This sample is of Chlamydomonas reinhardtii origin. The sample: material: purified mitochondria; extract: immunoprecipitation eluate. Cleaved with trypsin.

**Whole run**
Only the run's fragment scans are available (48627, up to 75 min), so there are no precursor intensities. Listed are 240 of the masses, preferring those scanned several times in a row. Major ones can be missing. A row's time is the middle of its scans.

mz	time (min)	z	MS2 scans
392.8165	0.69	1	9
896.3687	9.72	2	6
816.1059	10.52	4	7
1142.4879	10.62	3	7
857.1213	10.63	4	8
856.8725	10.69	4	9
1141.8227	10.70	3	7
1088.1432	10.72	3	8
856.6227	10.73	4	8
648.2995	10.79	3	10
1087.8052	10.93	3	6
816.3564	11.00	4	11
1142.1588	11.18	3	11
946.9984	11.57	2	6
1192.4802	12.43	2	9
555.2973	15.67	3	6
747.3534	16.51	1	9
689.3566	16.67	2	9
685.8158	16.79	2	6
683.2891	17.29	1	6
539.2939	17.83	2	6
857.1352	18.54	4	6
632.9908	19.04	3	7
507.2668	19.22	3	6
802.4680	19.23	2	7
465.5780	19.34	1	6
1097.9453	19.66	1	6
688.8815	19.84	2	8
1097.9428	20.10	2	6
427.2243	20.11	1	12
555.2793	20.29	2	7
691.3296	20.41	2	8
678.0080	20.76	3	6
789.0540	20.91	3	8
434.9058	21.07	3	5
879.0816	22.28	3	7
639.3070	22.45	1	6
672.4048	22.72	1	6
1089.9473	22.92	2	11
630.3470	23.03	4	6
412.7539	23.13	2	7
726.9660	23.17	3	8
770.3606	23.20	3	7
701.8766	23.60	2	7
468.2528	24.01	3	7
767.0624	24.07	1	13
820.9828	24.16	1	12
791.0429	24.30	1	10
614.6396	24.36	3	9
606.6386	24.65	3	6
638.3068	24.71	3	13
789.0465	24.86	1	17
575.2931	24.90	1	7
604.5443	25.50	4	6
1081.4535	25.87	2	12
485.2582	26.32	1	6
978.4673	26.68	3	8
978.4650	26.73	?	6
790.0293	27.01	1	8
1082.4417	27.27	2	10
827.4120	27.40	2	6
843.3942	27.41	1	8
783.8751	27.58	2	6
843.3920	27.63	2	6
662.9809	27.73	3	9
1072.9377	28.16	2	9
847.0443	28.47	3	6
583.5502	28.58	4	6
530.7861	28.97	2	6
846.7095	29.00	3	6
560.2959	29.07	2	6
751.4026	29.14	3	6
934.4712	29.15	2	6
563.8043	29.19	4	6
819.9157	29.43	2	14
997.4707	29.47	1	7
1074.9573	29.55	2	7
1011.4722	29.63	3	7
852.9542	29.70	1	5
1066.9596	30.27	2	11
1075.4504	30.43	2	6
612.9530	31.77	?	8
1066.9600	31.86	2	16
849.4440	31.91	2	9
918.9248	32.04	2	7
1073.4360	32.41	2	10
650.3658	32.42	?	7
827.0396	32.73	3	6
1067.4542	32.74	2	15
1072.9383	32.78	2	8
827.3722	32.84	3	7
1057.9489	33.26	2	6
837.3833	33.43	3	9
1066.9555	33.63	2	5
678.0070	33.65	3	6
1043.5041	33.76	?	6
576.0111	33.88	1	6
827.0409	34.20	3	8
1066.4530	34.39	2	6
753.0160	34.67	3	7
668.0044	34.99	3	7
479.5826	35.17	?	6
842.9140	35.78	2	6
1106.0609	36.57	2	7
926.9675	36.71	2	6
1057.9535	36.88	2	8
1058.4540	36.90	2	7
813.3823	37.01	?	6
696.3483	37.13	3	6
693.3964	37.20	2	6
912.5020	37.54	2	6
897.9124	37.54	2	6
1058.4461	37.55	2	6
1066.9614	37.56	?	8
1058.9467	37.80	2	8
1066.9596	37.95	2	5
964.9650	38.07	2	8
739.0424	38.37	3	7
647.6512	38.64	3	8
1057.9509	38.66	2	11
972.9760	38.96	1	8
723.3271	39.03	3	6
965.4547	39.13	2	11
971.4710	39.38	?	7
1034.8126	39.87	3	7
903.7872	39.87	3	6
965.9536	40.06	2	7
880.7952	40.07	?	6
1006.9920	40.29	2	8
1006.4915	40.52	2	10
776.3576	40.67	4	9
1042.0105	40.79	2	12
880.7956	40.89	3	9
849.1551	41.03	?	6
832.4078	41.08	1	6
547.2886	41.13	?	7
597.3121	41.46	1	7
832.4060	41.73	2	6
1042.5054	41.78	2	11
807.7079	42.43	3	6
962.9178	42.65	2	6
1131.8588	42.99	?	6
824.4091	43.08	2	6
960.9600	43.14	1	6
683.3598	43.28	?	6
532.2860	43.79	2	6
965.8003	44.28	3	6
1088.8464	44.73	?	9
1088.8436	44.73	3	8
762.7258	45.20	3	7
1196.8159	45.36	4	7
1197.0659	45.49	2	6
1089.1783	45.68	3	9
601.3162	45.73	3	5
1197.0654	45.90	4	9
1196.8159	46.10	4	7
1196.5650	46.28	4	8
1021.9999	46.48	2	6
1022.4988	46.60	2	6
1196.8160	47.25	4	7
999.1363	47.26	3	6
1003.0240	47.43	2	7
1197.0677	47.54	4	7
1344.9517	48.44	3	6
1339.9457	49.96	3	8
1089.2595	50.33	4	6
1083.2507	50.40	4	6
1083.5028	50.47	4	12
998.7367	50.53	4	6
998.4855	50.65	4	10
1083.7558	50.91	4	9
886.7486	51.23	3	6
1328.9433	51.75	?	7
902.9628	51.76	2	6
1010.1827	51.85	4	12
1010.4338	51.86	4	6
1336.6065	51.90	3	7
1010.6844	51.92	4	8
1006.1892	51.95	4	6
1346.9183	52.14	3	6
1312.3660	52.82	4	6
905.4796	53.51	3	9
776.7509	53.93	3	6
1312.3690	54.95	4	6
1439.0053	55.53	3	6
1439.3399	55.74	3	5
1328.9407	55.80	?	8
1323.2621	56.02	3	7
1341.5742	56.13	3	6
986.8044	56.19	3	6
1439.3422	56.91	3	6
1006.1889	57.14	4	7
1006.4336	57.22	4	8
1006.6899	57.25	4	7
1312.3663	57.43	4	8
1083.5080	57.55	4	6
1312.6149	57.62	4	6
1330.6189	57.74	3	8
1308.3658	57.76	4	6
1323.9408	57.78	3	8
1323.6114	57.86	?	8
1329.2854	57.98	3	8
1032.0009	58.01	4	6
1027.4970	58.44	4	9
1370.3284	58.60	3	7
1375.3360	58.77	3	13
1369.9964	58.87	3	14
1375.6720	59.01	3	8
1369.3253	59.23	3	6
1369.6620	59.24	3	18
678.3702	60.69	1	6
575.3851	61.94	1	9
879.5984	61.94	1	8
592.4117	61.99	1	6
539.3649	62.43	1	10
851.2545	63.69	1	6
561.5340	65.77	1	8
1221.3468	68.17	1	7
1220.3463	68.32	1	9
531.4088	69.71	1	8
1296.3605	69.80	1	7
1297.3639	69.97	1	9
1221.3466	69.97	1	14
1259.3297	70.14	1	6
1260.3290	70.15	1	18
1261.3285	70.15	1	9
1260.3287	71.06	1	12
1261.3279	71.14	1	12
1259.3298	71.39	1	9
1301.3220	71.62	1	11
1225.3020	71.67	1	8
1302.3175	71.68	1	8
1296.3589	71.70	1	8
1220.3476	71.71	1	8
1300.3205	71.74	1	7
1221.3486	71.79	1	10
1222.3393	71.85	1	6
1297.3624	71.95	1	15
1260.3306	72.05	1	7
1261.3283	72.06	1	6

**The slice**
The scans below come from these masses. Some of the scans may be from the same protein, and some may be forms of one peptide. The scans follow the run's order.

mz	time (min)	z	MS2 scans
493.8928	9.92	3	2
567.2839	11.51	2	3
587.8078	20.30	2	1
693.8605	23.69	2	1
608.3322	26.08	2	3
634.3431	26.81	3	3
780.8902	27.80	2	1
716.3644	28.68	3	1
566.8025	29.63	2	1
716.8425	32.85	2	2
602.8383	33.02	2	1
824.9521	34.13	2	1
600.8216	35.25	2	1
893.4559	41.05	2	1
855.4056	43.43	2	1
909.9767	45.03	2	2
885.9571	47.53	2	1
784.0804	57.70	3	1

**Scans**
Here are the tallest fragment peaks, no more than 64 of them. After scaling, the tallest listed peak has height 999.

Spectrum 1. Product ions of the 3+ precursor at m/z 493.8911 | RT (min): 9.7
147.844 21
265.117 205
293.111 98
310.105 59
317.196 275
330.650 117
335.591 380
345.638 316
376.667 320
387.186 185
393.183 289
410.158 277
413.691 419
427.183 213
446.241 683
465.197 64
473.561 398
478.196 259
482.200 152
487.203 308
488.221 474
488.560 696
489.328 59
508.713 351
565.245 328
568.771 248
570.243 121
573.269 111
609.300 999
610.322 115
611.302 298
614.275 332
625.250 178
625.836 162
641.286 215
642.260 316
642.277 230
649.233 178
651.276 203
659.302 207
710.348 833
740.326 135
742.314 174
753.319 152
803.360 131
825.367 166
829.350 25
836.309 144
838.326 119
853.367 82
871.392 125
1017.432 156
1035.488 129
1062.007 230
Suggested sequence: GMHTSQQTYEAAR (prob. 0.99)
Protein: 3-hydroxybutyryl-CoA dehydrogenase (CHLRE_12g534350v5, A0A2K3D509)
Ion assignments:
147.844 21 none
265.117 205 none
293.111 98 none
310.105 59 none
317.196 275 y3
330.650 117 none
335.591 380 none
345.638 316 none
376.667 320 b7-H2O++
387.186 185 none
393.183 289 none
410.158 277 none
413.691 419 none
427.183 213 b4
446.241 683 y4
465.197 64 int TYEA
473.561 398 none
478.196 259 none
482.200 152 none
487.203 308 none
488.221 474 precursor-NH3+++
488.560 696 precursor-NH3+++ M+1
489.328 59 none
508.713 351 b9-H2O++
565.245 328 none
568.771 248 y10-H2O++
570.243 121 none
573.269 111 none
609.300 999 y5
610.322 115 none
611.302 298 none
614.275 332 a6
625.250 178 b6-NH3
625.836 162 none
641.286 215 none
642.260 316 b6
642.277 230 none
649.233 178 none
651.276 203 none
659.302 207 none
710.348 833 y6
740.326 135 none
742.314 174 none
753.319 152 none
803.360 131 none
825.367 166 none
829.350 25 none
836.309 144 none
838.326 119 none
853.367 82 b8-H2O
871.392 125 b8
1017.432 156 b9-NH3
1035.488 129 y9-H2O
1062.007 230 none

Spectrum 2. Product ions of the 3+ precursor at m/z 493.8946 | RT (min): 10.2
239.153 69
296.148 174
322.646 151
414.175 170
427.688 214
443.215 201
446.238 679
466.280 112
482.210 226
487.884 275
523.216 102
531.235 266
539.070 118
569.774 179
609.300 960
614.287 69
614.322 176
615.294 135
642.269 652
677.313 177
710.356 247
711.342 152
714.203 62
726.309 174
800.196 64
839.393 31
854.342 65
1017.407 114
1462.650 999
Same precursor as scan 1 and at about the same time. Shared peaks include scan 1's b6, y4, y5 and y6.
Suggested sequence: GMHTSQQTYEAAR (prob. 0.90)
Protein: 3-hydroxybutyryl-CoA dehydrogenase (CHLRE_12g534350v5, A0A2K3D509)
Ion assignments:
239.153 69 none
296.148 174 y5-H2O++
322.646 151 none
414.175 170 none
427.688 214 none
443.215 201 none
446.238 679 y4
466.280 112 none
482.210 226 none
487.884 275 precursor-H2O+++
523.216 102 none
531.235 266 none
539.070 118 none
569.774 179 none
609.300 960 y5
614.287 69 none
614.322 176 none
615.294 135 none
642.269 652 b6
677.313 177 none
710.356 247 y6
711.342 152 none
714.203 62 none
726.309 174 none
800.196 64 none
839.393 31 none
854.342 65 b8-NH3
1017.407 114 b9-NH3
1462.650 999 none

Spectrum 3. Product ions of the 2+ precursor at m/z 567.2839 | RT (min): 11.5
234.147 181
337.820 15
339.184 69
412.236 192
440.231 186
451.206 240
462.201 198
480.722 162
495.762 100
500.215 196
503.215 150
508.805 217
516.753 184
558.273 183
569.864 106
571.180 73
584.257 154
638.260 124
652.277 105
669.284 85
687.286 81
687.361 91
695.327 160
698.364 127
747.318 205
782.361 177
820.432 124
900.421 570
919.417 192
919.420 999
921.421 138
Suggested sequence: TLHSQFADSK (prob. 0.99)
Protein: 3-hydroxybutyryl-CoA dehydrogenase (CHLRE_12g534350v5, A0A2K3D509)
Ion assignments:
234.147 181 y2
337.820 15 none
339.184 69 none
412.236 192 none
440.231 186 none
451.206 240 y8-H2O++
462.201 198 none
480.722 162 none
495.762 100 none
500.215 196 none
503.215 150 none
508.805 217 none
516.753 184 y9++
558.273 183 precursor-H2O++
569.864 106 none
571.180 73 none
584.257 154 none
638.260 124 none
652.277 105 none
669.284 85 none
687.286 81 none
687.361 91 none
695.327 160 y6
698.364 127 none
747.318 205 none
782.361 177 y7
820.432 124 none
900.421 570 b8
919.417 192 none
919.420 999 y8
921.421 138 none

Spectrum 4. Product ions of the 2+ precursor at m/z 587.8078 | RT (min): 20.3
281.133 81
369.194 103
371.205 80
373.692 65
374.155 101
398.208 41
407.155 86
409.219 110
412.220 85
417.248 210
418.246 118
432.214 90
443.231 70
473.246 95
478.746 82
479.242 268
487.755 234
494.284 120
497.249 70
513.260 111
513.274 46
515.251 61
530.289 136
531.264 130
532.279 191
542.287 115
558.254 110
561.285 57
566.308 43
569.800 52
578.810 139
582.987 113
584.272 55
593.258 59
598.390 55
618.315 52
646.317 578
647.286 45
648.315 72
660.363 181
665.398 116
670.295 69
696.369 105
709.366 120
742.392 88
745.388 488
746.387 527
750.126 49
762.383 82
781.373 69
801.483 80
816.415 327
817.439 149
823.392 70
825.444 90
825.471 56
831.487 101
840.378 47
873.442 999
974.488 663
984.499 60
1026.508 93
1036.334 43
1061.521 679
Suggested sequence: ISTGAVNDLER (prob. 0.99)
Protein: AAA+ ATPase domain-containing protein (CHLRE_01g019850v5, A0A2K3E613)
Ion assignments:
281.133 81 none
369.194 103 none
371.205 80 none
373.692 65 none
374.155 101 none
398.208 41 none
407.155 86 none
409.219 110 none
412.220 85 b5-H2O
417.248 210 y3
418.246 118 none
432.214 90 none
443.231 70 none
473.246 95 none
478.746 82 y9-H2O++
479.242 268 y9-NH3++
487.755 234 y9++
494.284 120 none
497.249 70 none
513.260 111 none
513.274 46 none
515.251 61 y4-NH3
530.289 136 none
531.264 130 y10++
532.279 191 y4
542.287 115 none
558.254 110 none
561.285 57 none
566.308 43 none
569.800 52 none
578.810 139 precursor-H2O++
582.987 113 none
584.272 55 none
593.258 59 none
598.390 55 none
618.315 52 none
646.317 578 y5
647.286 45 none
648.315 72 none
660.363 181 none
665.398 116 none
670.295 69 none
696.369 105 none
709.366 120 none
742.392 88 none
745.388 488 y6
746.387 527 none
750.126 49 none
762.383 82 none
781.373 69 none
801.483 80 none
816.415 327 y7
817.439 149 none
823.392 70 none
825.444 90 none
825.471 56 none
831.487 101 none
840.378 47 none
873.442 999 y8
974.488 663 y9
984.499 60 none
1026.508 93 none
1036.334 43 none
1061.521 679 y10

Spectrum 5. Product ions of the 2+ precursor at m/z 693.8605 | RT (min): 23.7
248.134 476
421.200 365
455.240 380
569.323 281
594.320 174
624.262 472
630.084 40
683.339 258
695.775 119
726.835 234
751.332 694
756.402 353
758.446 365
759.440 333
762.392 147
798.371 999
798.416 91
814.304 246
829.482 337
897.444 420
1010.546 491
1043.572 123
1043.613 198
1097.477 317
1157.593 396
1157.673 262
Suggested sequence: TQFIVDDNGHLK (prob. 0.90)
Protein: Protein Flattop homolog (CFAP126, A8IVJ1)
Ion assignments:
248.134 476 none
421.200 365 none
455.240 380 none
569.323 281 none
594.320 174 none
624.262 472 none
630.084 40 none
683.339 258 y6
695.775 119 none
726.835 234 none
751.332 694 none
756.402 353 none
758.446 365 none
759.440 333 none
762.392 147 none
798.371 999 y7
798.416 91 none
814.304 246 none
829.482 337 none
897.444 420 y8
1010.546 491 y9
1043.572 123 none
1043.613 198 none
1097.477 317 none
1157.593 396 y10
1157.673 262 none

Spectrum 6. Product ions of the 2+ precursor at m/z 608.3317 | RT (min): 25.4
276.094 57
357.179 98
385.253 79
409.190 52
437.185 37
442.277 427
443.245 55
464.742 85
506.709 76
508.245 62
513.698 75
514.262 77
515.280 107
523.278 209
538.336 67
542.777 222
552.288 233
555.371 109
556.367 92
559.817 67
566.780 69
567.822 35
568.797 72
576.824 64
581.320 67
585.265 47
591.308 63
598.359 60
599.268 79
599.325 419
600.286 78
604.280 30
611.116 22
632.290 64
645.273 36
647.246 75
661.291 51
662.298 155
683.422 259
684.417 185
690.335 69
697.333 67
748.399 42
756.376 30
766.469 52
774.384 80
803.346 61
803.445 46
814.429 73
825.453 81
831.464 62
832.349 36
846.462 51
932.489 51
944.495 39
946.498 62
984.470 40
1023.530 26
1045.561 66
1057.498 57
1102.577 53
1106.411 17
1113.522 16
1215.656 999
Suggested sequence: LGTNM(ox)QLGPLR (prob. 0.99)
Protein: 3-hydroxybutyryl-CoA dehydrogenase (CHLRE_12g534350v5, A0A2K3D509)
Ion assignments:
276.094 57 none
357.179 98 none
385.253 79 y3
409.190 52 none
437.185 37 none
442.277 427 y4
443.245 55 none
464.742 85 none
506.709 76 none
508.245 62 none
513.698 75 none
514.262 77 y9-H2O++
515.280 107 none
523.278 209 y9++
538.336 67 y5-NH3
542.777 222 y10-H2O++
552.288 233 none
555.371 109 y5
556.367 92 none
559.817 67 none
566.780 69 none
567.822 35 none
568.797 72 none
576.824 64 none
581.320 67 none
585.265 47 none
591.308 63 none
598.359 60 none
599.268 79 none
599.325 419 precursor-H2O++
600.286 78 none
604.280 30 none
611.116 22 none
632.290 64 none
645.273 36 none
647.246 75 none
661.291 51 b6
662.298 155 none
683.422 259 y6
684.417 185 none
690.335 69 none
697.333 67 none
748.399 42 none
756.376 30 b7-H2O
766.469 52 none
774.384 80 b7
803.346 61 none
803.445 46 none
814.429 73 none
825.453 81 none
831.464 62 none
832.349 36 none
846.462 51 none
932.489 51 none
944.495 39 y8
946.498 62 none
984.470 40 none
1023.530 26 b10-H2O
1045.561 66 y9
1057.498 57 none
1102.577 53 y10
1106.411 17 none
1113.522 16 none
1215.656 999 precursor

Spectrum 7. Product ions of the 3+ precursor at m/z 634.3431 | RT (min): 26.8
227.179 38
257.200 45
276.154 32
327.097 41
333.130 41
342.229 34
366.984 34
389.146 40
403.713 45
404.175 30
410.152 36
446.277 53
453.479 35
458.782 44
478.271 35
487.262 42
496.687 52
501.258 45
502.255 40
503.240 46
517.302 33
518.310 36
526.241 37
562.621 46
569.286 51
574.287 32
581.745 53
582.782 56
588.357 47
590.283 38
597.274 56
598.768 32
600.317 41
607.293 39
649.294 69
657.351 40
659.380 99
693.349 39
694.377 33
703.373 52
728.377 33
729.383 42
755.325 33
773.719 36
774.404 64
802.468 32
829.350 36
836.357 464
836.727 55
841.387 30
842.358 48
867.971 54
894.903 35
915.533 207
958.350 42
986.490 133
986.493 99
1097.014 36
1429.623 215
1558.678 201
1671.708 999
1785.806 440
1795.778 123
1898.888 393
Suggested sequence: LVKKDSMLPDDAAATLGR (prob. 0.90)
Protein: 3-hydroxybutyryl-CoA dehydrogenase (CHLRE_12g534350v5, A0A2K3D509)
Ion assignments:
227.179 38 none
257.200 45 none
276.154 32 none
327.097 41 none
333.130 41 none
342.229 34 none
366.984 34 none
389.146 40 none
403.713 45 none
404.175 30 none
410.152 36 none
446.277 53 y4
453.479 35 none
458.782 44 none
478.271 35 none
487.262 42 none
496.687 52 none
501.258 45 none
502.255 40 none
503.240 46 none
517.302 33 y5
518.310 36 none
526.241 37 none
562.621 46 none
569.286 51 none
574.287 32 none
581.745 53 none
582.782 56 none
588.357 47 y6
590.283 38 none
597.274 56 none
598.768 32 none
600.317 41 none
607.293 39 y12-NH3++
649.294 69 none
657.351 40 b12++
659.380 99 y7
693.349 39 none
694.377 33 none
703.373 52 none
728.377 33 b14++
729.383 42 none
755.325 33 none
773.719 36 none
774.404 64 y8
802.468 32 none
829.350 36 none
836.357 464 none
836.727 55 none
841.387 30 none
842.358 48 none
867.971 54 none
894.903 35 none
915.533 207 b8
958.350 42 none
986.490 133 y10
986.493 99 none
1097.014 36 none
1429.623 215 none
1558.678 201 none
1671.708 999 none
1785.806 440 none
1795.778 123 none
1898.888 393 none

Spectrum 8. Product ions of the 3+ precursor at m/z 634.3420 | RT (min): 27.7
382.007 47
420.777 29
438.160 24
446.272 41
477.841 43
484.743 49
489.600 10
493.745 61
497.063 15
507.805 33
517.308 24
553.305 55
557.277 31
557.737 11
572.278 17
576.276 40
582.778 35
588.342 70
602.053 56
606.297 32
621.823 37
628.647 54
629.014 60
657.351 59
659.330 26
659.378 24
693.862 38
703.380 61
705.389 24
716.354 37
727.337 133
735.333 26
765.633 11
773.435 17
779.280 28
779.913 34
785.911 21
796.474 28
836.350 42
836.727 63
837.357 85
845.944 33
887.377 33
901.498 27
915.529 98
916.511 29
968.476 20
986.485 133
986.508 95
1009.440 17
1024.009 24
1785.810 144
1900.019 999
Same precursor as scan 7. Recurring here: that scan's b8, b12++, y4, y5, y7 and y10.
Suggested sequence: LVKKDSMLPDDAAATLGR (prob. 0.90)
Protein: 3-hydroxybutyryl-CoA dehydrogenase (CHLRE_12g534350v5, A0A2K3D509)
Ion assignments:
382.007 47 none
420.777 29 none
438.160 24 none
446.272 41 y4
477.841 43 none
484.743 49 y10-H2O++
489.600 10 none
493.745 61 y10++
497.063 15 none
507.805 33 none
517.308 24 y5
553.305 55 none
557.277 31 none
557.737 11 none
572.278 17 none
576.276 40 none
582.778 35 none
588.342 70 y6
602.053 56 none
606.297 32 none
621.823 37 b11++
628.647 54 none
629.014 60 none
657.351 59 b12++
659.330 26 y13++
659.378 24 y7
693.862 38 none
703.380 61 none
705.389 24 none
716.354 37 none
727.337 133 none
735.333 26 none
765.633 11 none
773.435 17 none
779.280 28 none
779.913 34 none
785.911 21 none
796.474 28 none
836.350 42 none
836.727 63 none
837.357 85 none
845.944 33 none
887.377 33 none
901.498 27 none
915.529 98 b8
916.511 29 none
968.476 20 y10-H2O
986.485 133 y10
986.508 95 none
1009.440 17 none
1024.009 24 none
1785.810 144 none
1900.019 999 none

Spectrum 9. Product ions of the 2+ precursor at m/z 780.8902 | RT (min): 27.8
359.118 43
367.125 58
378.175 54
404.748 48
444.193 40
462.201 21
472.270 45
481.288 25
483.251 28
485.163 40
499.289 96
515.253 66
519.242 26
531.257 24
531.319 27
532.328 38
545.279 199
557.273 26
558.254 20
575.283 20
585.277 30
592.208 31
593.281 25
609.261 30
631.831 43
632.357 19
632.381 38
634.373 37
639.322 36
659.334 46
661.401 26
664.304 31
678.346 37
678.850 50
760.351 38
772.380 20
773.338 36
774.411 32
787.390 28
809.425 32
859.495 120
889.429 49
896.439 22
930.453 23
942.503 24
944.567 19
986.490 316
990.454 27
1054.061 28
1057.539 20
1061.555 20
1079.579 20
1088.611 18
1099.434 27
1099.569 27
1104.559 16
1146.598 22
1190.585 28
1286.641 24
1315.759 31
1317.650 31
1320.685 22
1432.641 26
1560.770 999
Relative to scan 8, this peptide measures about 340.24 Da lighter. The peaks in common include scan 8's y10 and y13++. Shifted by that mass: that scan's b8 to 575.283 (b5 here).
Suggested sequence: KDSMLPDDAAATLGR (prob. 0.90)
Protein: 3-hydroxybutyryl-CoA dehydrogenase (CHLRE_12g534350v5, A0A2K3D509)
Ion assignments:
359.118 43 none
367.125 58 none
378.175 54 none
404.748 48 none
444.193 40 b4-H2O
462.201 21 b4
472.270 45 none
481.288 25 none
483.251 28 none
485.163 40 none
499.289 96 y5-H2O
515.253 66 none
519.242 26 none
531.257 24 none
531.319 27 none
532.328 38 none
545.279 199 none
557.273 26 b5-H2O
558.254 20 b11++
575.283 20 b5
585.277 30 none
592.208 31 none
593.281 25 none
609.261 30 none
631.831 43 none
632.357 19 none
632.381 38 none
634.373 37 none
639.322 36 none
659.334 46 y13++
661.401 26 none
664.304 31 none
678.346 37 none
678.850 50 none
760.351 38 none
772.380 20 precursor-NH3++
773.338 36 none
774.411 32 y8
787.390 28 none
809.425 32 none
859.495 120 none
889.429 49 y9
896.439 22 none
930.453 23 none
942.503 24 none
944.567 19 none
986.490 316 y10
990.454 27 none
1054.061 28 none
1057.539 20 none
1061.555 20 none
1079.579 20 none
1088.611 18 none
1099.434 27 none
1099.569 27 y11
1104.559 16 none
1146.598 22 none
1190.585 28 none
1286.641 24 none
1315.759 31 none
1317.650 31 y13
1320.685 22 none
1432.641 26 none
1560.770 999 precursor

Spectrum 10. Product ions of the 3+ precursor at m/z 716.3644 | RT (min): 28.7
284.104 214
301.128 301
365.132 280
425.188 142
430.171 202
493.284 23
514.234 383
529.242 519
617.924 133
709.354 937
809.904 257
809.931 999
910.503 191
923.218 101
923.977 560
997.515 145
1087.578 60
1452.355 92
Suggested sequence: NWEVPAVDKSQAISTSTGTR (prob. 0.60); else none of these (prob. 0.40)
Protein: Protein Flattop homolog (CFAP126, A8IVJ1), if the peptide is right
Ion assignments:
284.104 214 b2-NH3
301.128 301 b2
365.132 280 none
425.188 142 none
430.171 202 b3
493.284 23 none
514.234 383 none
529.242 519 b4
617.924 133 none
709.354 937 y7
809.904 257 none
809.931 999 y16++
910.503 191 none
923.218 101 none
923.977 560 y18++
997.515 145 none
1087.578 60 none
1452.355 92 none

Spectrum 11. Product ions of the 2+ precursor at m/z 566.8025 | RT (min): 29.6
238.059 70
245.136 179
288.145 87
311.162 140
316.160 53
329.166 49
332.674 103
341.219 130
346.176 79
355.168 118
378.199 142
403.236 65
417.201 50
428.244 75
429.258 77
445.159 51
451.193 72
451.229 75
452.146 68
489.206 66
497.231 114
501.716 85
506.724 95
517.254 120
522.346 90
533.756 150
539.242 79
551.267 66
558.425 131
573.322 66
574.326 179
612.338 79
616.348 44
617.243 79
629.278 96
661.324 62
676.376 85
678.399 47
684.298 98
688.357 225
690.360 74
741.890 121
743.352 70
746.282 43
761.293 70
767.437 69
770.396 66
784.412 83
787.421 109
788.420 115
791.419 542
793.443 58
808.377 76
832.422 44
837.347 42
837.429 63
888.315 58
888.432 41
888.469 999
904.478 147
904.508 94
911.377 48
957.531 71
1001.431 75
Suggested sequence: MITVDTPDIK (prob. 0.99)
Protein: AAA+ ATPase domain-containing protein (CHLRE_01g019850v5, A0A2K3E613)
Ion assignments:
238.059 70 none
245.136 179 b2
288.145 87 none
311.162 140 none
316.160 53 none
329.166 49 none
332.674 103 none
341.219 130 none
346.176 79 b3
355.168 118 none
378.199 142 none
403.236 65 none
417.201 50 int TVDT
428.244 75 none
429.258 77 none
445.159 51 none
451.193 72 none
451.229 75 none
452.146 68 none
489.206 66 none
497.231 114 none
501.716 85 none
506.724 95 none
517.254 120 none
522.346 90 none
533.756 150 none
539.242 79 none
551.267 66 none
558.425 131 none
573.322 66 y5
574.326 179 none
612.338 79 none
616.348 44 none
617.243 79 none
629.278 96 none
661.324 62 b6
676.376 85 none
678.399 47 none
684.298 98 none
688.357 225 y6
690.360 74 none
741.890 121 none
743.352 70 none
746.282 43 none
761.293 70 none
767.437 69 none
770.396 66 y7-NH3
784.412 83 none
787.421 109 y7
788.420 115 none
791.419 542 none
793.443 58 none
808.377 76 none
832.422 44 none
837.347 42 none
837.429 63 none
888.315 58 none
888.432 41 none
888.469 999 y8
904.478 147 none
904.508 94 none
911.377 48 none
957.531 71 none
1001.431 75 none

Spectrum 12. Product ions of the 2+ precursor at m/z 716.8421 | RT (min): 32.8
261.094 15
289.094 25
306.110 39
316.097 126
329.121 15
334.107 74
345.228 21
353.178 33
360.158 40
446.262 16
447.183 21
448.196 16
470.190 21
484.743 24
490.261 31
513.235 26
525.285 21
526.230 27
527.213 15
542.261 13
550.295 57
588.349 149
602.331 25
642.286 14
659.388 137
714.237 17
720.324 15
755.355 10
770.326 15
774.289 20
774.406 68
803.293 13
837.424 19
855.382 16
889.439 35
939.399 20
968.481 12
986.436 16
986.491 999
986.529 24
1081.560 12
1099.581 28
Compared with scan 9, the neutral mass is about 128.10 Da lighter. Recurring here: scan 9's y8, y9, y10 and y11. Moved by the same mass: that scan's b4 to 334.107 (b3 here), b5 to 447.183 (b4 here).
Suggested sequence: DSMLPDDAAATLGR (prob. 0.99)
Protein: 3-hydroxybutyryl-CoA dehydrogenase (CHLRE_12g534350v5, A0A2K3D509)
Ion assignments:
261.094 15 none
289.094 25 none
306.110 39 a3
316.097 126 b3-H2O
329.121 15 none
334.107 74 b3
345.228 21 y3
353.178 33 none
360.158 40 none
446.262 16 none
447.183 21 b4
448.196 16 none
470.190 21 int PDDAA
484.743 24 y10-H2O++
490.261 31 none
513.235 26 none
525.285 21 none
526.230 27 b5-H2O
527.213 15 none
542.261 13 none
550.295 57 y11++
588.349 149 y6
602.331 25 none
642.286 14 none
659.388 137 y7
714.237 17 none
720.324 15 none
755.355 10 none
770.326 15 none
774.289 20 b7
774.406 68 y8
803.293 13 none
837.424 19 none
855.382 16 none
889.439 35 y9
939.399 20 none
968.481 12 y10-H2O
986.436 16 none
986.491 999 y10
986.529 24 none
1081.560 12 y11-H2O
1099.581 28 y11

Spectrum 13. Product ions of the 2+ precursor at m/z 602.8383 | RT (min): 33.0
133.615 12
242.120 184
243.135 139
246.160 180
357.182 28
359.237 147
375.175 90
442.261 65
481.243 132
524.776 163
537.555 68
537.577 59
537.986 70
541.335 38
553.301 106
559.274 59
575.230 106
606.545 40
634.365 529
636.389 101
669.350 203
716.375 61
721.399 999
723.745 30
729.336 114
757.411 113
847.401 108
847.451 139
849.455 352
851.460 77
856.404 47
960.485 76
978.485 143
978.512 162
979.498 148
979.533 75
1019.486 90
Suggested sequence: LLEQSGFALAR (prob. 0.99)
Protein: protein-L-isoaspartate(D-aspartate) O-methyltransferase (CHLRE_03g162100v5, A0A2K3DWG6)
Ion assignments:
133.615 12 none
242.120 184 none
243.135 139 int LE
246.160 180 y2
357.182 28 none
359.237 147 y3
375.175 90 none
442.261 65 none
481.243 132 y9-NH3++
524.776 163 none
537.555 68 none
537.577 59 none
537.986 70 none
541.335 38 none
553.301 106 b5-H2O
559.274 59 none
575.230 106 none
606.545 40 none
634.365 529 y6
636.389 101 none
669.350 203 none
716.375 61 none
721.399 999 y7
723.745 30 none
729.336 114 none
757.411 113 none
847.401 108 none
847.451 139 none
849.455 352 y8
851.460 77 none
856.404 47 none
960.485 76 y9-H2O
978.485 143 none
978.512 162 y9
979.498 148 none
979.533 75 none
1019.486 90 none

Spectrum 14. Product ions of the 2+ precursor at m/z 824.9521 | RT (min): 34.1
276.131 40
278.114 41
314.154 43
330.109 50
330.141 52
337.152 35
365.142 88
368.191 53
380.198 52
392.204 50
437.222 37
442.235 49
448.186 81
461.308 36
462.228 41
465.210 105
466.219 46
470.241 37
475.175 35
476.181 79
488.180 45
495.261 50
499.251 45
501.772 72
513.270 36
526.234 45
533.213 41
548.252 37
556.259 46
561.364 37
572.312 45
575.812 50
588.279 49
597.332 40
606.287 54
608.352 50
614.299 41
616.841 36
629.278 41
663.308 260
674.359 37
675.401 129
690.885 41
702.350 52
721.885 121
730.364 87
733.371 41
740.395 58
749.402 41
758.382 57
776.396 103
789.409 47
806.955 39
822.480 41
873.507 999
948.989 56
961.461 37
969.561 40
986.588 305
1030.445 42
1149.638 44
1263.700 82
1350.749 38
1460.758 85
Suggested sequence: GIQSNYLPTNTVTLK (prob. 0.99)
Protein: Protein Flattop homolog (CFAP126, A8IVJ1)
Ion assignments:
276.131 40 none
278.114 41 int NY
314.154 43 none
330.109 50 none
330.141 52 int QSN
337.152 35 none
365.142 88 none
368.191 53 b4-H2O
380.198 52 none
392.204 50 none
437.222 37 none
442.235 49 none
448.186 81 none
461.308 36 none
462.228 41 none
465.210 105 none
466.219 46 none
470.241 37 none
475.175 35 none
476.181 79 none
488.180 45 none
495.261 50 none
499.251 45 none
501.772 72 none
513.270 36 int PTNTV
526.234 45 none
533.213 41 none
548.252 37 none
556.259 46 none
561.364 37 y5
572.312 45 none
575.812 50 none
588.279 49 none
597.332 40 none
606.287 54 none
608.352 50 none
614.299 41 none
616.841 36 none
629.278 41 none
663.308 260 b6
674.359 37 none
675.401 129 y6
690.885 41 none
702.350 52 none
721.885 121 none
730.364 87 none
733.371 41 none
740.395 58 none
749.402 41 none
758.382 57 b7-H2O
776.396 103 b7
789.409 47 none
806.955 39 none
822.480 41 none
873.507 999 y8
948.989 56 none
961.461 37 none
969.561 40 y9-NH3
986.588 305 y9
1030.445 42 none
1149.638 44 y10
1263.700 82 y11
1350.749 38 y12
1460.758 85 y13-H2O

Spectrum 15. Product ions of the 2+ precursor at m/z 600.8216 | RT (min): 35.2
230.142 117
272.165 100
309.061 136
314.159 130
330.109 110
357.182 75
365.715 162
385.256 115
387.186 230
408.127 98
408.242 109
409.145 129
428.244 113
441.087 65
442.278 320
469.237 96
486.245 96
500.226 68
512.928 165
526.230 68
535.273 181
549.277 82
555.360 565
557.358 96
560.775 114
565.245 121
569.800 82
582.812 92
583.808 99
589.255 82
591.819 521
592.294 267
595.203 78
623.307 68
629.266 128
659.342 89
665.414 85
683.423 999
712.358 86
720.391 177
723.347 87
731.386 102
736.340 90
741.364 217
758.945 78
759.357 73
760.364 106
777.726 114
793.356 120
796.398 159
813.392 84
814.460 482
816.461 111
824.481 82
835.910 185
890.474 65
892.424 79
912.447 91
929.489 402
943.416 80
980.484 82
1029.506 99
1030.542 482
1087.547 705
Compared with scan 6, this peptide measures about 15.02 Da lighter. Recurring here: scan 6's y3, y4, y5 and y6. Moved by the same mass: that scan's b7 to 759.357, y8 to 929.489, y9 to 1030.542, y10 to 1087.547.
Suggested sequence: LGTN(deam)MQLGPLR (prob. 0.99)
Protein: 3-hydroxybutyryl-CoA dehydrogenase (CHLRE_12g534350v5, A0A2K3D509)
Ion assignments:
230.142 117 none
272.165 100 b3
309.061 136 none
314.159 130 none
330.109 110 none
357.182 75 none
365.715 162 none
385.256 115 y3
387.186 230 b4
408.127 98 none
408.242 109 none
409.145 129 none
428.244 113 none
441.087 65 none
442.278 320 y4
469.237 96 none
486.245 96 none
500.226 68 b5-H2O
512.928 165 none
526.230 68 none
535.273 181 y10-H2O++
549.277 82 none
555.360 565 y5
557.358 96 none
560.775 114 none
565.245 121 none
569.800 82 none
582.812 92 none
583.808 99 none
589.255 82 none
591.819 521 precursor-H2O++
592.294 267 none
595.203 78 none
623.307 68 none
629.266 128 b6-NH3
659.342 89 none
665.414 85 none
683.423 999 y6
712.358 86 none
720.391 177 none
723.347 87 none
731.386 102 none
736.340 90 none
741.364 217 b7-H2O
758.945 78 none
759.357 73 b7
760.364 106 none
777.726 114 none
793.356 120 none
796.398 159 none
813.392 84 none
814.460 482 y7
816.461 111 none
824.481 82 none
835.910 185 none
890.474 65 none
892.424 79 none
912.447 91 y8-NH3
929.489 402 y8
943.416 80 none
980.484 82 none
1029.506 99 none
1030.542 482 y9
1087.547 705 y10

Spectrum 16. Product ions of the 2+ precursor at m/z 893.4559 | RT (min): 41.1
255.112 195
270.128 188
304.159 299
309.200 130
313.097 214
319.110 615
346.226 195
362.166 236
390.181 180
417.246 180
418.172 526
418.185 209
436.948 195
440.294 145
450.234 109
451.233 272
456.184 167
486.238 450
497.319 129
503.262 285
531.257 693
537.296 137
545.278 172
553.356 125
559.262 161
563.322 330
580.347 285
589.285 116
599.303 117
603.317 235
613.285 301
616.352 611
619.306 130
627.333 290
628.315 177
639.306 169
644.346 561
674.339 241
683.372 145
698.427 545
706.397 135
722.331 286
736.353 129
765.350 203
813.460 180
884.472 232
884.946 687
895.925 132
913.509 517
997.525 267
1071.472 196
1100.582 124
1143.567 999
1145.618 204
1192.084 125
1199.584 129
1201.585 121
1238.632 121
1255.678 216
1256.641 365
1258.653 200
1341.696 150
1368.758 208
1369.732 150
Suggested sequence: GM(ox)NVLLNDTNPLALER (prob. 0.99)
Protein: 3-hydroxybutyryl-CoA dehydrogenase (CHLRE_12g534350v5, A0A2K3D509)
Ion assignments:
255.112 195 none
270.128 188 none
304.159 299 y2
309.200 130 none
313.097 214 none
319.110 615 b3
346.226 195 none
362.166 236 none
390.181 180 a4
417.246 180 y3
418.172 526 b4
418.185 209 none
436.948 195 none
440.294 145 none
450.234 109 none
451.233 272 none
456.184 167 none
486.238 450 none
497.319 129 none
503.262 285 a5
531.257 693 b5
537.296 137 none
545.278 172 none
553.356 125 none
559.262 161 none
563.322 330 none
580.347 285 b6-CH4SO
589.285 116 none
599.303 117 none
603.317 235 none
613.285 301 none
616.352 611 a6
619.306 130 none
627.333 290 none
628.315 177 none
639.306 169 none
644.346 561 b6
674.339 241 none
683.372 145 none
698.427 545 y6
706.397 135 none
722.331 286 none
736.353 129 none
765.350 203 none
813.460 180 none
884.472 232 precursor-H2O++
884.946 687 precursor-NH3++
895.925 132 none
913.509 517 y8
997.525 267 none
1071.472 196 b10-NH3
1100.582 124 none
1143.567 999 none
1145.618 204 none
1192.084 125 none
1199.584 129 none
1201.585 121 none
1238.632 121 y11-NH3
1255.678 216 y11
1256.641 365 none
1258.653 200 none
1341.696 150 none
1368.758 208 y12
1369.732 150 none

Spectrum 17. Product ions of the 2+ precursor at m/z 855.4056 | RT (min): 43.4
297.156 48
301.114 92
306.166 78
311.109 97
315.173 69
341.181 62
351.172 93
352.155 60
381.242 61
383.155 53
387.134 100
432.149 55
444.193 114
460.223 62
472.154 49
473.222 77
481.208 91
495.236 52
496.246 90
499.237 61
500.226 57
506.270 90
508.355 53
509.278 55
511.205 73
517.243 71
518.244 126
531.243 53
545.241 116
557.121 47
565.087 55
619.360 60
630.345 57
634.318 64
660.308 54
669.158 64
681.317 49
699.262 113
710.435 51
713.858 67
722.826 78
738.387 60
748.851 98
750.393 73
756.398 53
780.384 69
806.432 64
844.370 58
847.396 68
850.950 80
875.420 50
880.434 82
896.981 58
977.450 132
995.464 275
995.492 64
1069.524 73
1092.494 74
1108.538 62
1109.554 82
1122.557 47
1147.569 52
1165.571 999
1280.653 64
Suggested sequence: MADNIGLDTC(cam)LSIMR (prob. 0.99)
Protein: 3-hydroxybutyryl-CoA dehydrogenase (CHLRE_12g534350v5, A0A2K3D509)
Ion assignments:
297.156 48 none
301.114 92 int ADN
306.166 78 none
311.109 97 none
315.173 69 none
341.181 62 none
351.172 93 none
352.155 60 none
381.242 61 none
383.155 53 none
387.134 100 none
432.149 55 b4
444.193 114 none
460.223 62 none
472.154 49 none
473.222 77 none
481.208 91 none
495.236 52 none
496.246 90 none
499.237 61 none
500.226 57 none
506.270 90 y4
508.355 53 none
509.278 55 none
511.205 73 none
517.243 71 a5
518.244 126 none
531.243 53 none
545.241 116 b5
557.121 47 none
565.087 55 none
619.360 60 y5
630.345 57 none
634.318 64 none
660.308 54 none
669.158 64 none
681.317 49 none
699.262 113 none
710.435 51 none
713.858 67 none
722.826 78 none
738.387 60 none
748.851 98 none
750.393 73 none
756.398 53 none
780.384 69 none
806.432 64 none
844.370 58 none
847.396 68 none
850.950 80 none
875.420 50 none
880.434 82 y7
896.981 58 none
977.450 132 y8-H2O
995.464 275 y8
995.492 64 none
1069.524 73 none
1092.494 74 none
1108.538 62 y9
1109.554 82 none
1122.557 47 none
1147.569 52 y10-H2O
1165.571 999 y10
1280.653 64 none

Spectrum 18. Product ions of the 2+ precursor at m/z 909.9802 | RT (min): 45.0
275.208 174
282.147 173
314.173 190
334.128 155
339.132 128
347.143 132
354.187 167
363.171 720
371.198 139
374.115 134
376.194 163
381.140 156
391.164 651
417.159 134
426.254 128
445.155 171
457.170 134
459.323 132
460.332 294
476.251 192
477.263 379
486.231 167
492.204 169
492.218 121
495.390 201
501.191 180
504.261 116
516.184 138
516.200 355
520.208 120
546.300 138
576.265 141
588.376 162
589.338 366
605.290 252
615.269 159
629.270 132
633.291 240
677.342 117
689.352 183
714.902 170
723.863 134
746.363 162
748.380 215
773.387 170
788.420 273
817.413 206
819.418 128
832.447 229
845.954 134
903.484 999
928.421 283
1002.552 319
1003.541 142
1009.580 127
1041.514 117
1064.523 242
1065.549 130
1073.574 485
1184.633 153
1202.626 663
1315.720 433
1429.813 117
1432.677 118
Suggested sequence: GADFIIEAVAEDEALKK (prob. 0.99)
Protein: 3-hydroxybutyryl-CoA dehydrogenase (CHLRE_12g534350v5, A0A2K3D509)
Ion assignments:
275.208 174 y2
282.147 173 none
314.173 190 int IEA
334.128 155 none
339.132 128 none
347.143 132 none
354.187 167 none
363.171 720 a4
371.198 139 none
374.115 134 none
376.194 163 none
381.140 156 none
391.164 651 b4
417.159 134 none
426.254 128 none
445.155 171 none
457.170 134 none
459.323 132 y4
460.332 294 none
476.251 192 none
477.263 379 none
486.231 167 b5-H2O
492.204 169 none
492.218 121 none
495.390 201 none
501.191 180 none
504.261 116 none
516.184 138 none
516.200 355 none
520.208 120 none
546.300 138 none
576.265 141 none
588.376 162 y5
589.338 366 none
605.290 252 none
615.269 159 none
629.270 132 none
633.291 240 none
677.342 117 none
689.352 183 none
714.902 170 y13++
723.863 134 none
746.363 162 b7
748.380 215 none
773.387 170 none
788.420 273 none
817.413 206 b8
819.418 128 none
832.447 229 y7
845.954 134 y15++
903.484 999 y8
928.421 283 none
1002.552 319 y9
1003.541 142 none
1009.580 127 none
1041.514 117 none
1064.523 242 none
1065.549 130 none
1073.574 485 y10
1184.633 153 y11-H2O
1202.626 663 y11
1315.720 433 y12
1429.813 117 none
1432.677 118 none

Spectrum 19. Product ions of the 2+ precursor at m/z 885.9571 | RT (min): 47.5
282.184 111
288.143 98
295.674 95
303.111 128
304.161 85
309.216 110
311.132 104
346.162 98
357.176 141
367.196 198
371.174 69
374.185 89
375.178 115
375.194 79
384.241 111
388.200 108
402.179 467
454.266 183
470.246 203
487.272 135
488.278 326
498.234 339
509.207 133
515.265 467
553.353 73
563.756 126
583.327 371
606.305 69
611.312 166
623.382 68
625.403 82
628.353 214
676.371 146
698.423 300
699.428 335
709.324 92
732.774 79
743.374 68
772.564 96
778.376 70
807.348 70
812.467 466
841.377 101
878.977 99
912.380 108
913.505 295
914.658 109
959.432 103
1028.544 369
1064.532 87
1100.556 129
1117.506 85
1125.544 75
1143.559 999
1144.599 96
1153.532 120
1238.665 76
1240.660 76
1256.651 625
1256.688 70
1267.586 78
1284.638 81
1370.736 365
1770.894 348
Compared with scan 16, this peptide measures about 15.00 Da lighter. Shared peaks include that scan's y2, y6 and y8.
Suggested sequence: GMNVLLN(deam)DTNPLALER (prob. 0.99)
Protein: 3-hydroxybutyryl-CoA dehydrogenase (CHLRE_12g534350v5, A0A2K3D509)
Ion assignments:
282.184 111 none
288.143 98 none
295.674 95 none
303.111 128 b3
304.161 85 y2
309.216 110 none
311.132 104 none
346.162 98 none
357.176 141 none
367.196 198 none
371.174 69 none
374.185 89 a4
375.178 115 none
375.194 79 none
384.241 111 none
388.200 108 none
402.179 467 b4
454.266 183 none
470.246 203 none
487.272 135 a5
488.278 326 y4
498.234 339 b5-NH3
509.207 133 none
515.265 467 b5
553.353 73 none
563.756 126 none
583.327 371 none
606.305 69 none
611.312 166 b6-NH3
623.382 68 none
625.403 82 none
628.353 214 b6
676.371 146 y12-H2O++
698.423 300 y6
699.428 335 none
709.324 92 none
732.774 79 none
743.374 68 b7
772.564 96 none
778.376 70 none
807.348 70 none
812.467 466 y7
841.377 101 b8-NH3
878.977 99 none
912.380 108 none
913.505 295 y8
914.658 109 none
959.432 103 b9
1028.544 369 y9
1064.532 87 none
1100.556 129 none
1117.506 85 none
1125.544 75 y10-H2O
1143.559 999 y10
1144.599 96 none
1153.532 120 b11-NH3
1238.665 76 none
1240.660 76 none
1256.651 625 y11
1256.688 70 none
1267.586 78 none
1284.638 81 none
1370.736 365 none
1770.894 348 precursor

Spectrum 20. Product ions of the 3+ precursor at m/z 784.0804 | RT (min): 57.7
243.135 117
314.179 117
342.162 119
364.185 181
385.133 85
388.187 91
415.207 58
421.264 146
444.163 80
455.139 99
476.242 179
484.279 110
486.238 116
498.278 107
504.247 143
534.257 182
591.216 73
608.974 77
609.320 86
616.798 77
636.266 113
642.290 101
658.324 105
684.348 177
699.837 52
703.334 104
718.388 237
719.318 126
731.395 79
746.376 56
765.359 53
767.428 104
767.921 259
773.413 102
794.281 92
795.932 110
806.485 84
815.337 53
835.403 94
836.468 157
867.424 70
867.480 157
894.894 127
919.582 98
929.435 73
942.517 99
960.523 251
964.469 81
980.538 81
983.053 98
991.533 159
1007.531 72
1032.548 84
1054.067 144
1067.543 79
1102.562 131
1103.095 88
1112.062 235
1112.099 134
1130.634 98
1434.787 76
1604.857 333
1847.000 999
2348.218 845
Against scan 18, the neutral mass is about 531.27 Da heavier. Recurring here: scan 18's b7. Moved by the same mass, divided by the ion's charge: scan 18's y2 to 806.485 (y6 here), y8 to 1434.787 (y12 here), y10 to 1604.857 (y14 here), y12 to 1847.000 (y16 here), y13++ to 980.538 (y17++ here).
Suggested sequence: GADFIIEAVAEDEALKKEVFR (prob. 0.90)
Protein: 3-hydroxybutyryl-CoA dehydrogenase (CHLRE_12g534350v5, A0A2K3D509)
Ion assignments:
243.135 117 none
314.179 117 none
342.162 119 none
364.185 181 none
385.133 85 none
388.187 91 none
415.207 58 none
421.264 146 y3
444.163 80 none
455.139 99 none
476.242 179 none
484.279 110 none
486.238 116 b5-H2O
498.278 107 none
504.247 143 b5
534.257 182 none
591.216 73 none
608.974 77 none
609.320 86 y10-NH3++
616.798 77 none
636.266 113 none
642.290 101 none
658.324 105 none
684.348 177 none
699.837 52 none
703.334 104 none
718.388 237 none
719.318 126 none
731.395 79 none
746.376 56 b7
765.359 53 none
767.428 104 y13++
767.921 259 none
773.413 102 none
794.281 92 none
795.932 110 none
806.485 84 y6
815.337 53 none
835.403 94 none
836.468 157 none
867.424 70 none
867.480 157 none
894.894 127 none
919.582 98 y7
929.435 73 none
942.517 99 none
960.523 251 none
964.469 81 none
980.538 81 y17++
983.053 98 none
991.533 159 none
1007.531 72 none
1032.548 84 none
1054.067 144 y18++
1067.543 79 none
1102.562 131 y19-H2O++
1103.095 88 y19-NH3++
1112.062 235 none
1112.099 134 none
1130.634 98 none
1434.787 76 y12
1604.857 333 y14
1847.000 999 y16
2348.218 845 none

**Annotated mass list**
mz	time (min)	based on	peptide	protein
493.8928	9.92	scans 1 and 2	GMHTSQQTYEAAR	3-hydroxybutyryl-CoA dehydrogenase (A0A2K3D509)
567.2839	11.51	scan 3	TLHSQFADSK	3-hydroxybutyryl-CoA dehydrogenase (A0A2K3D509)
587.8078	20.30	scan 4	ISTGAVNDLER	AAA+ ATPase domain-containing protein (A0A2K3E613)
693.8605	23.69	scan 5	TQFIVDDNGHLK	CFAP126
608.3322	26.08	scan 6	LGTNM(ox)QLGPLR	3-hydroxybutyryl-CoA dehydrogenase (A0A2K3D509)
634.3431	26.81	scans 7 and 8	LVKKDSMLPDDAAATLGR	3-hydroxybutyryl-CoA dehydrogenase (A0A2K3D509)
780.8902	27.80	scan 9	KDSMLPDDAAATLGR	3-hydroxybutyryl-CoA dehydrogenase (A0A2K3D509)
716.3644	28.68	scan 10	NWEVPAVDKSQAISTSTGTR (uncertain)	CFAP126, if the peptide is right
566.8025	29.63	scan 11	MITVDTPDIK	AAA+ ATPase domain-containing protein (A0A2K3E613)
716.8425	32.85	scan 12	DSMLPDDAAATLGR	3-hydroxybutyryl-CoA dehydrogenase (A0A2K3D509)
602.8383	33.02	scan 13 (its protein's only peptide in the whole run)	LLEQSGFALAR	protein-L-isoaspartate(D-aspartate) O-methyltransferase (A0A2K3DWG6) (rests on one peptide)
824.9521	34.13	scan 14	GIQSNYLPTNTVTLK	CFAP126
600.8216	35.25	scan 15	LGTN(deam)MQLGPLR	3-hydroxybutyryl-CoA dehydrogenase (A0A2K3D509)
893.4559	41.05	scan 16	GM(ox)NVLLNDTNPLALER	3-hydroxybutyryl-CoA dehydrogenase (A0A2K3D509)
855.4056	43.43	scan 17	MADNIGLDTC(cam)LSIMR	3-hydroxybutyryl-CoA dehydrogenase (A0A2K3D509)
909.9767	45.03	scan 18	GADFIIEAVAEDEALKK	3-hydroxybutyryl-CoA dehydrogenase (A0A2K3D509)
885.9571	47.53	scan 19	GMNVLLN(deam)DTNPLALER	3-hydroxybutyryl-CoA dehydrogenase (A0A2K3D509)
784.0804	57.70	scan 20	GADFIIEAVAEDEALKKEVFR	3-hydroxybutyryl-CoA dehydrogenase (A0A2K3D509)

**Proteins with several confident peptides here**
- Scans 1, 2, 3, 6, 7, 8, 9, 12, 15, 16, 17, 18, 19 and 20: 10 peptides of 3-hydroxybutyryl-CoA dehydrogenase (CHLRE_12g534350v5, A0A2K3D509). These scans cover residues 26-41, 53-70, 83-103, 157-169 and 221-256 of its 320 residues.
- Scans 4 and 11: 2 peptides of AAA+ ATPase domain-containing protein (CHLRE_01g019850v5, A0A2K3E613). These scans cover residues 554-563 and 723-733 of its 911 residues.
- Scans 5 and 14: 2 peptides of Protein Flattop homolog (CFAP126, A8IVJ1). These scans cover residues 51-62 and 108-122 of its 137 residues. Scan 10 may belong here too.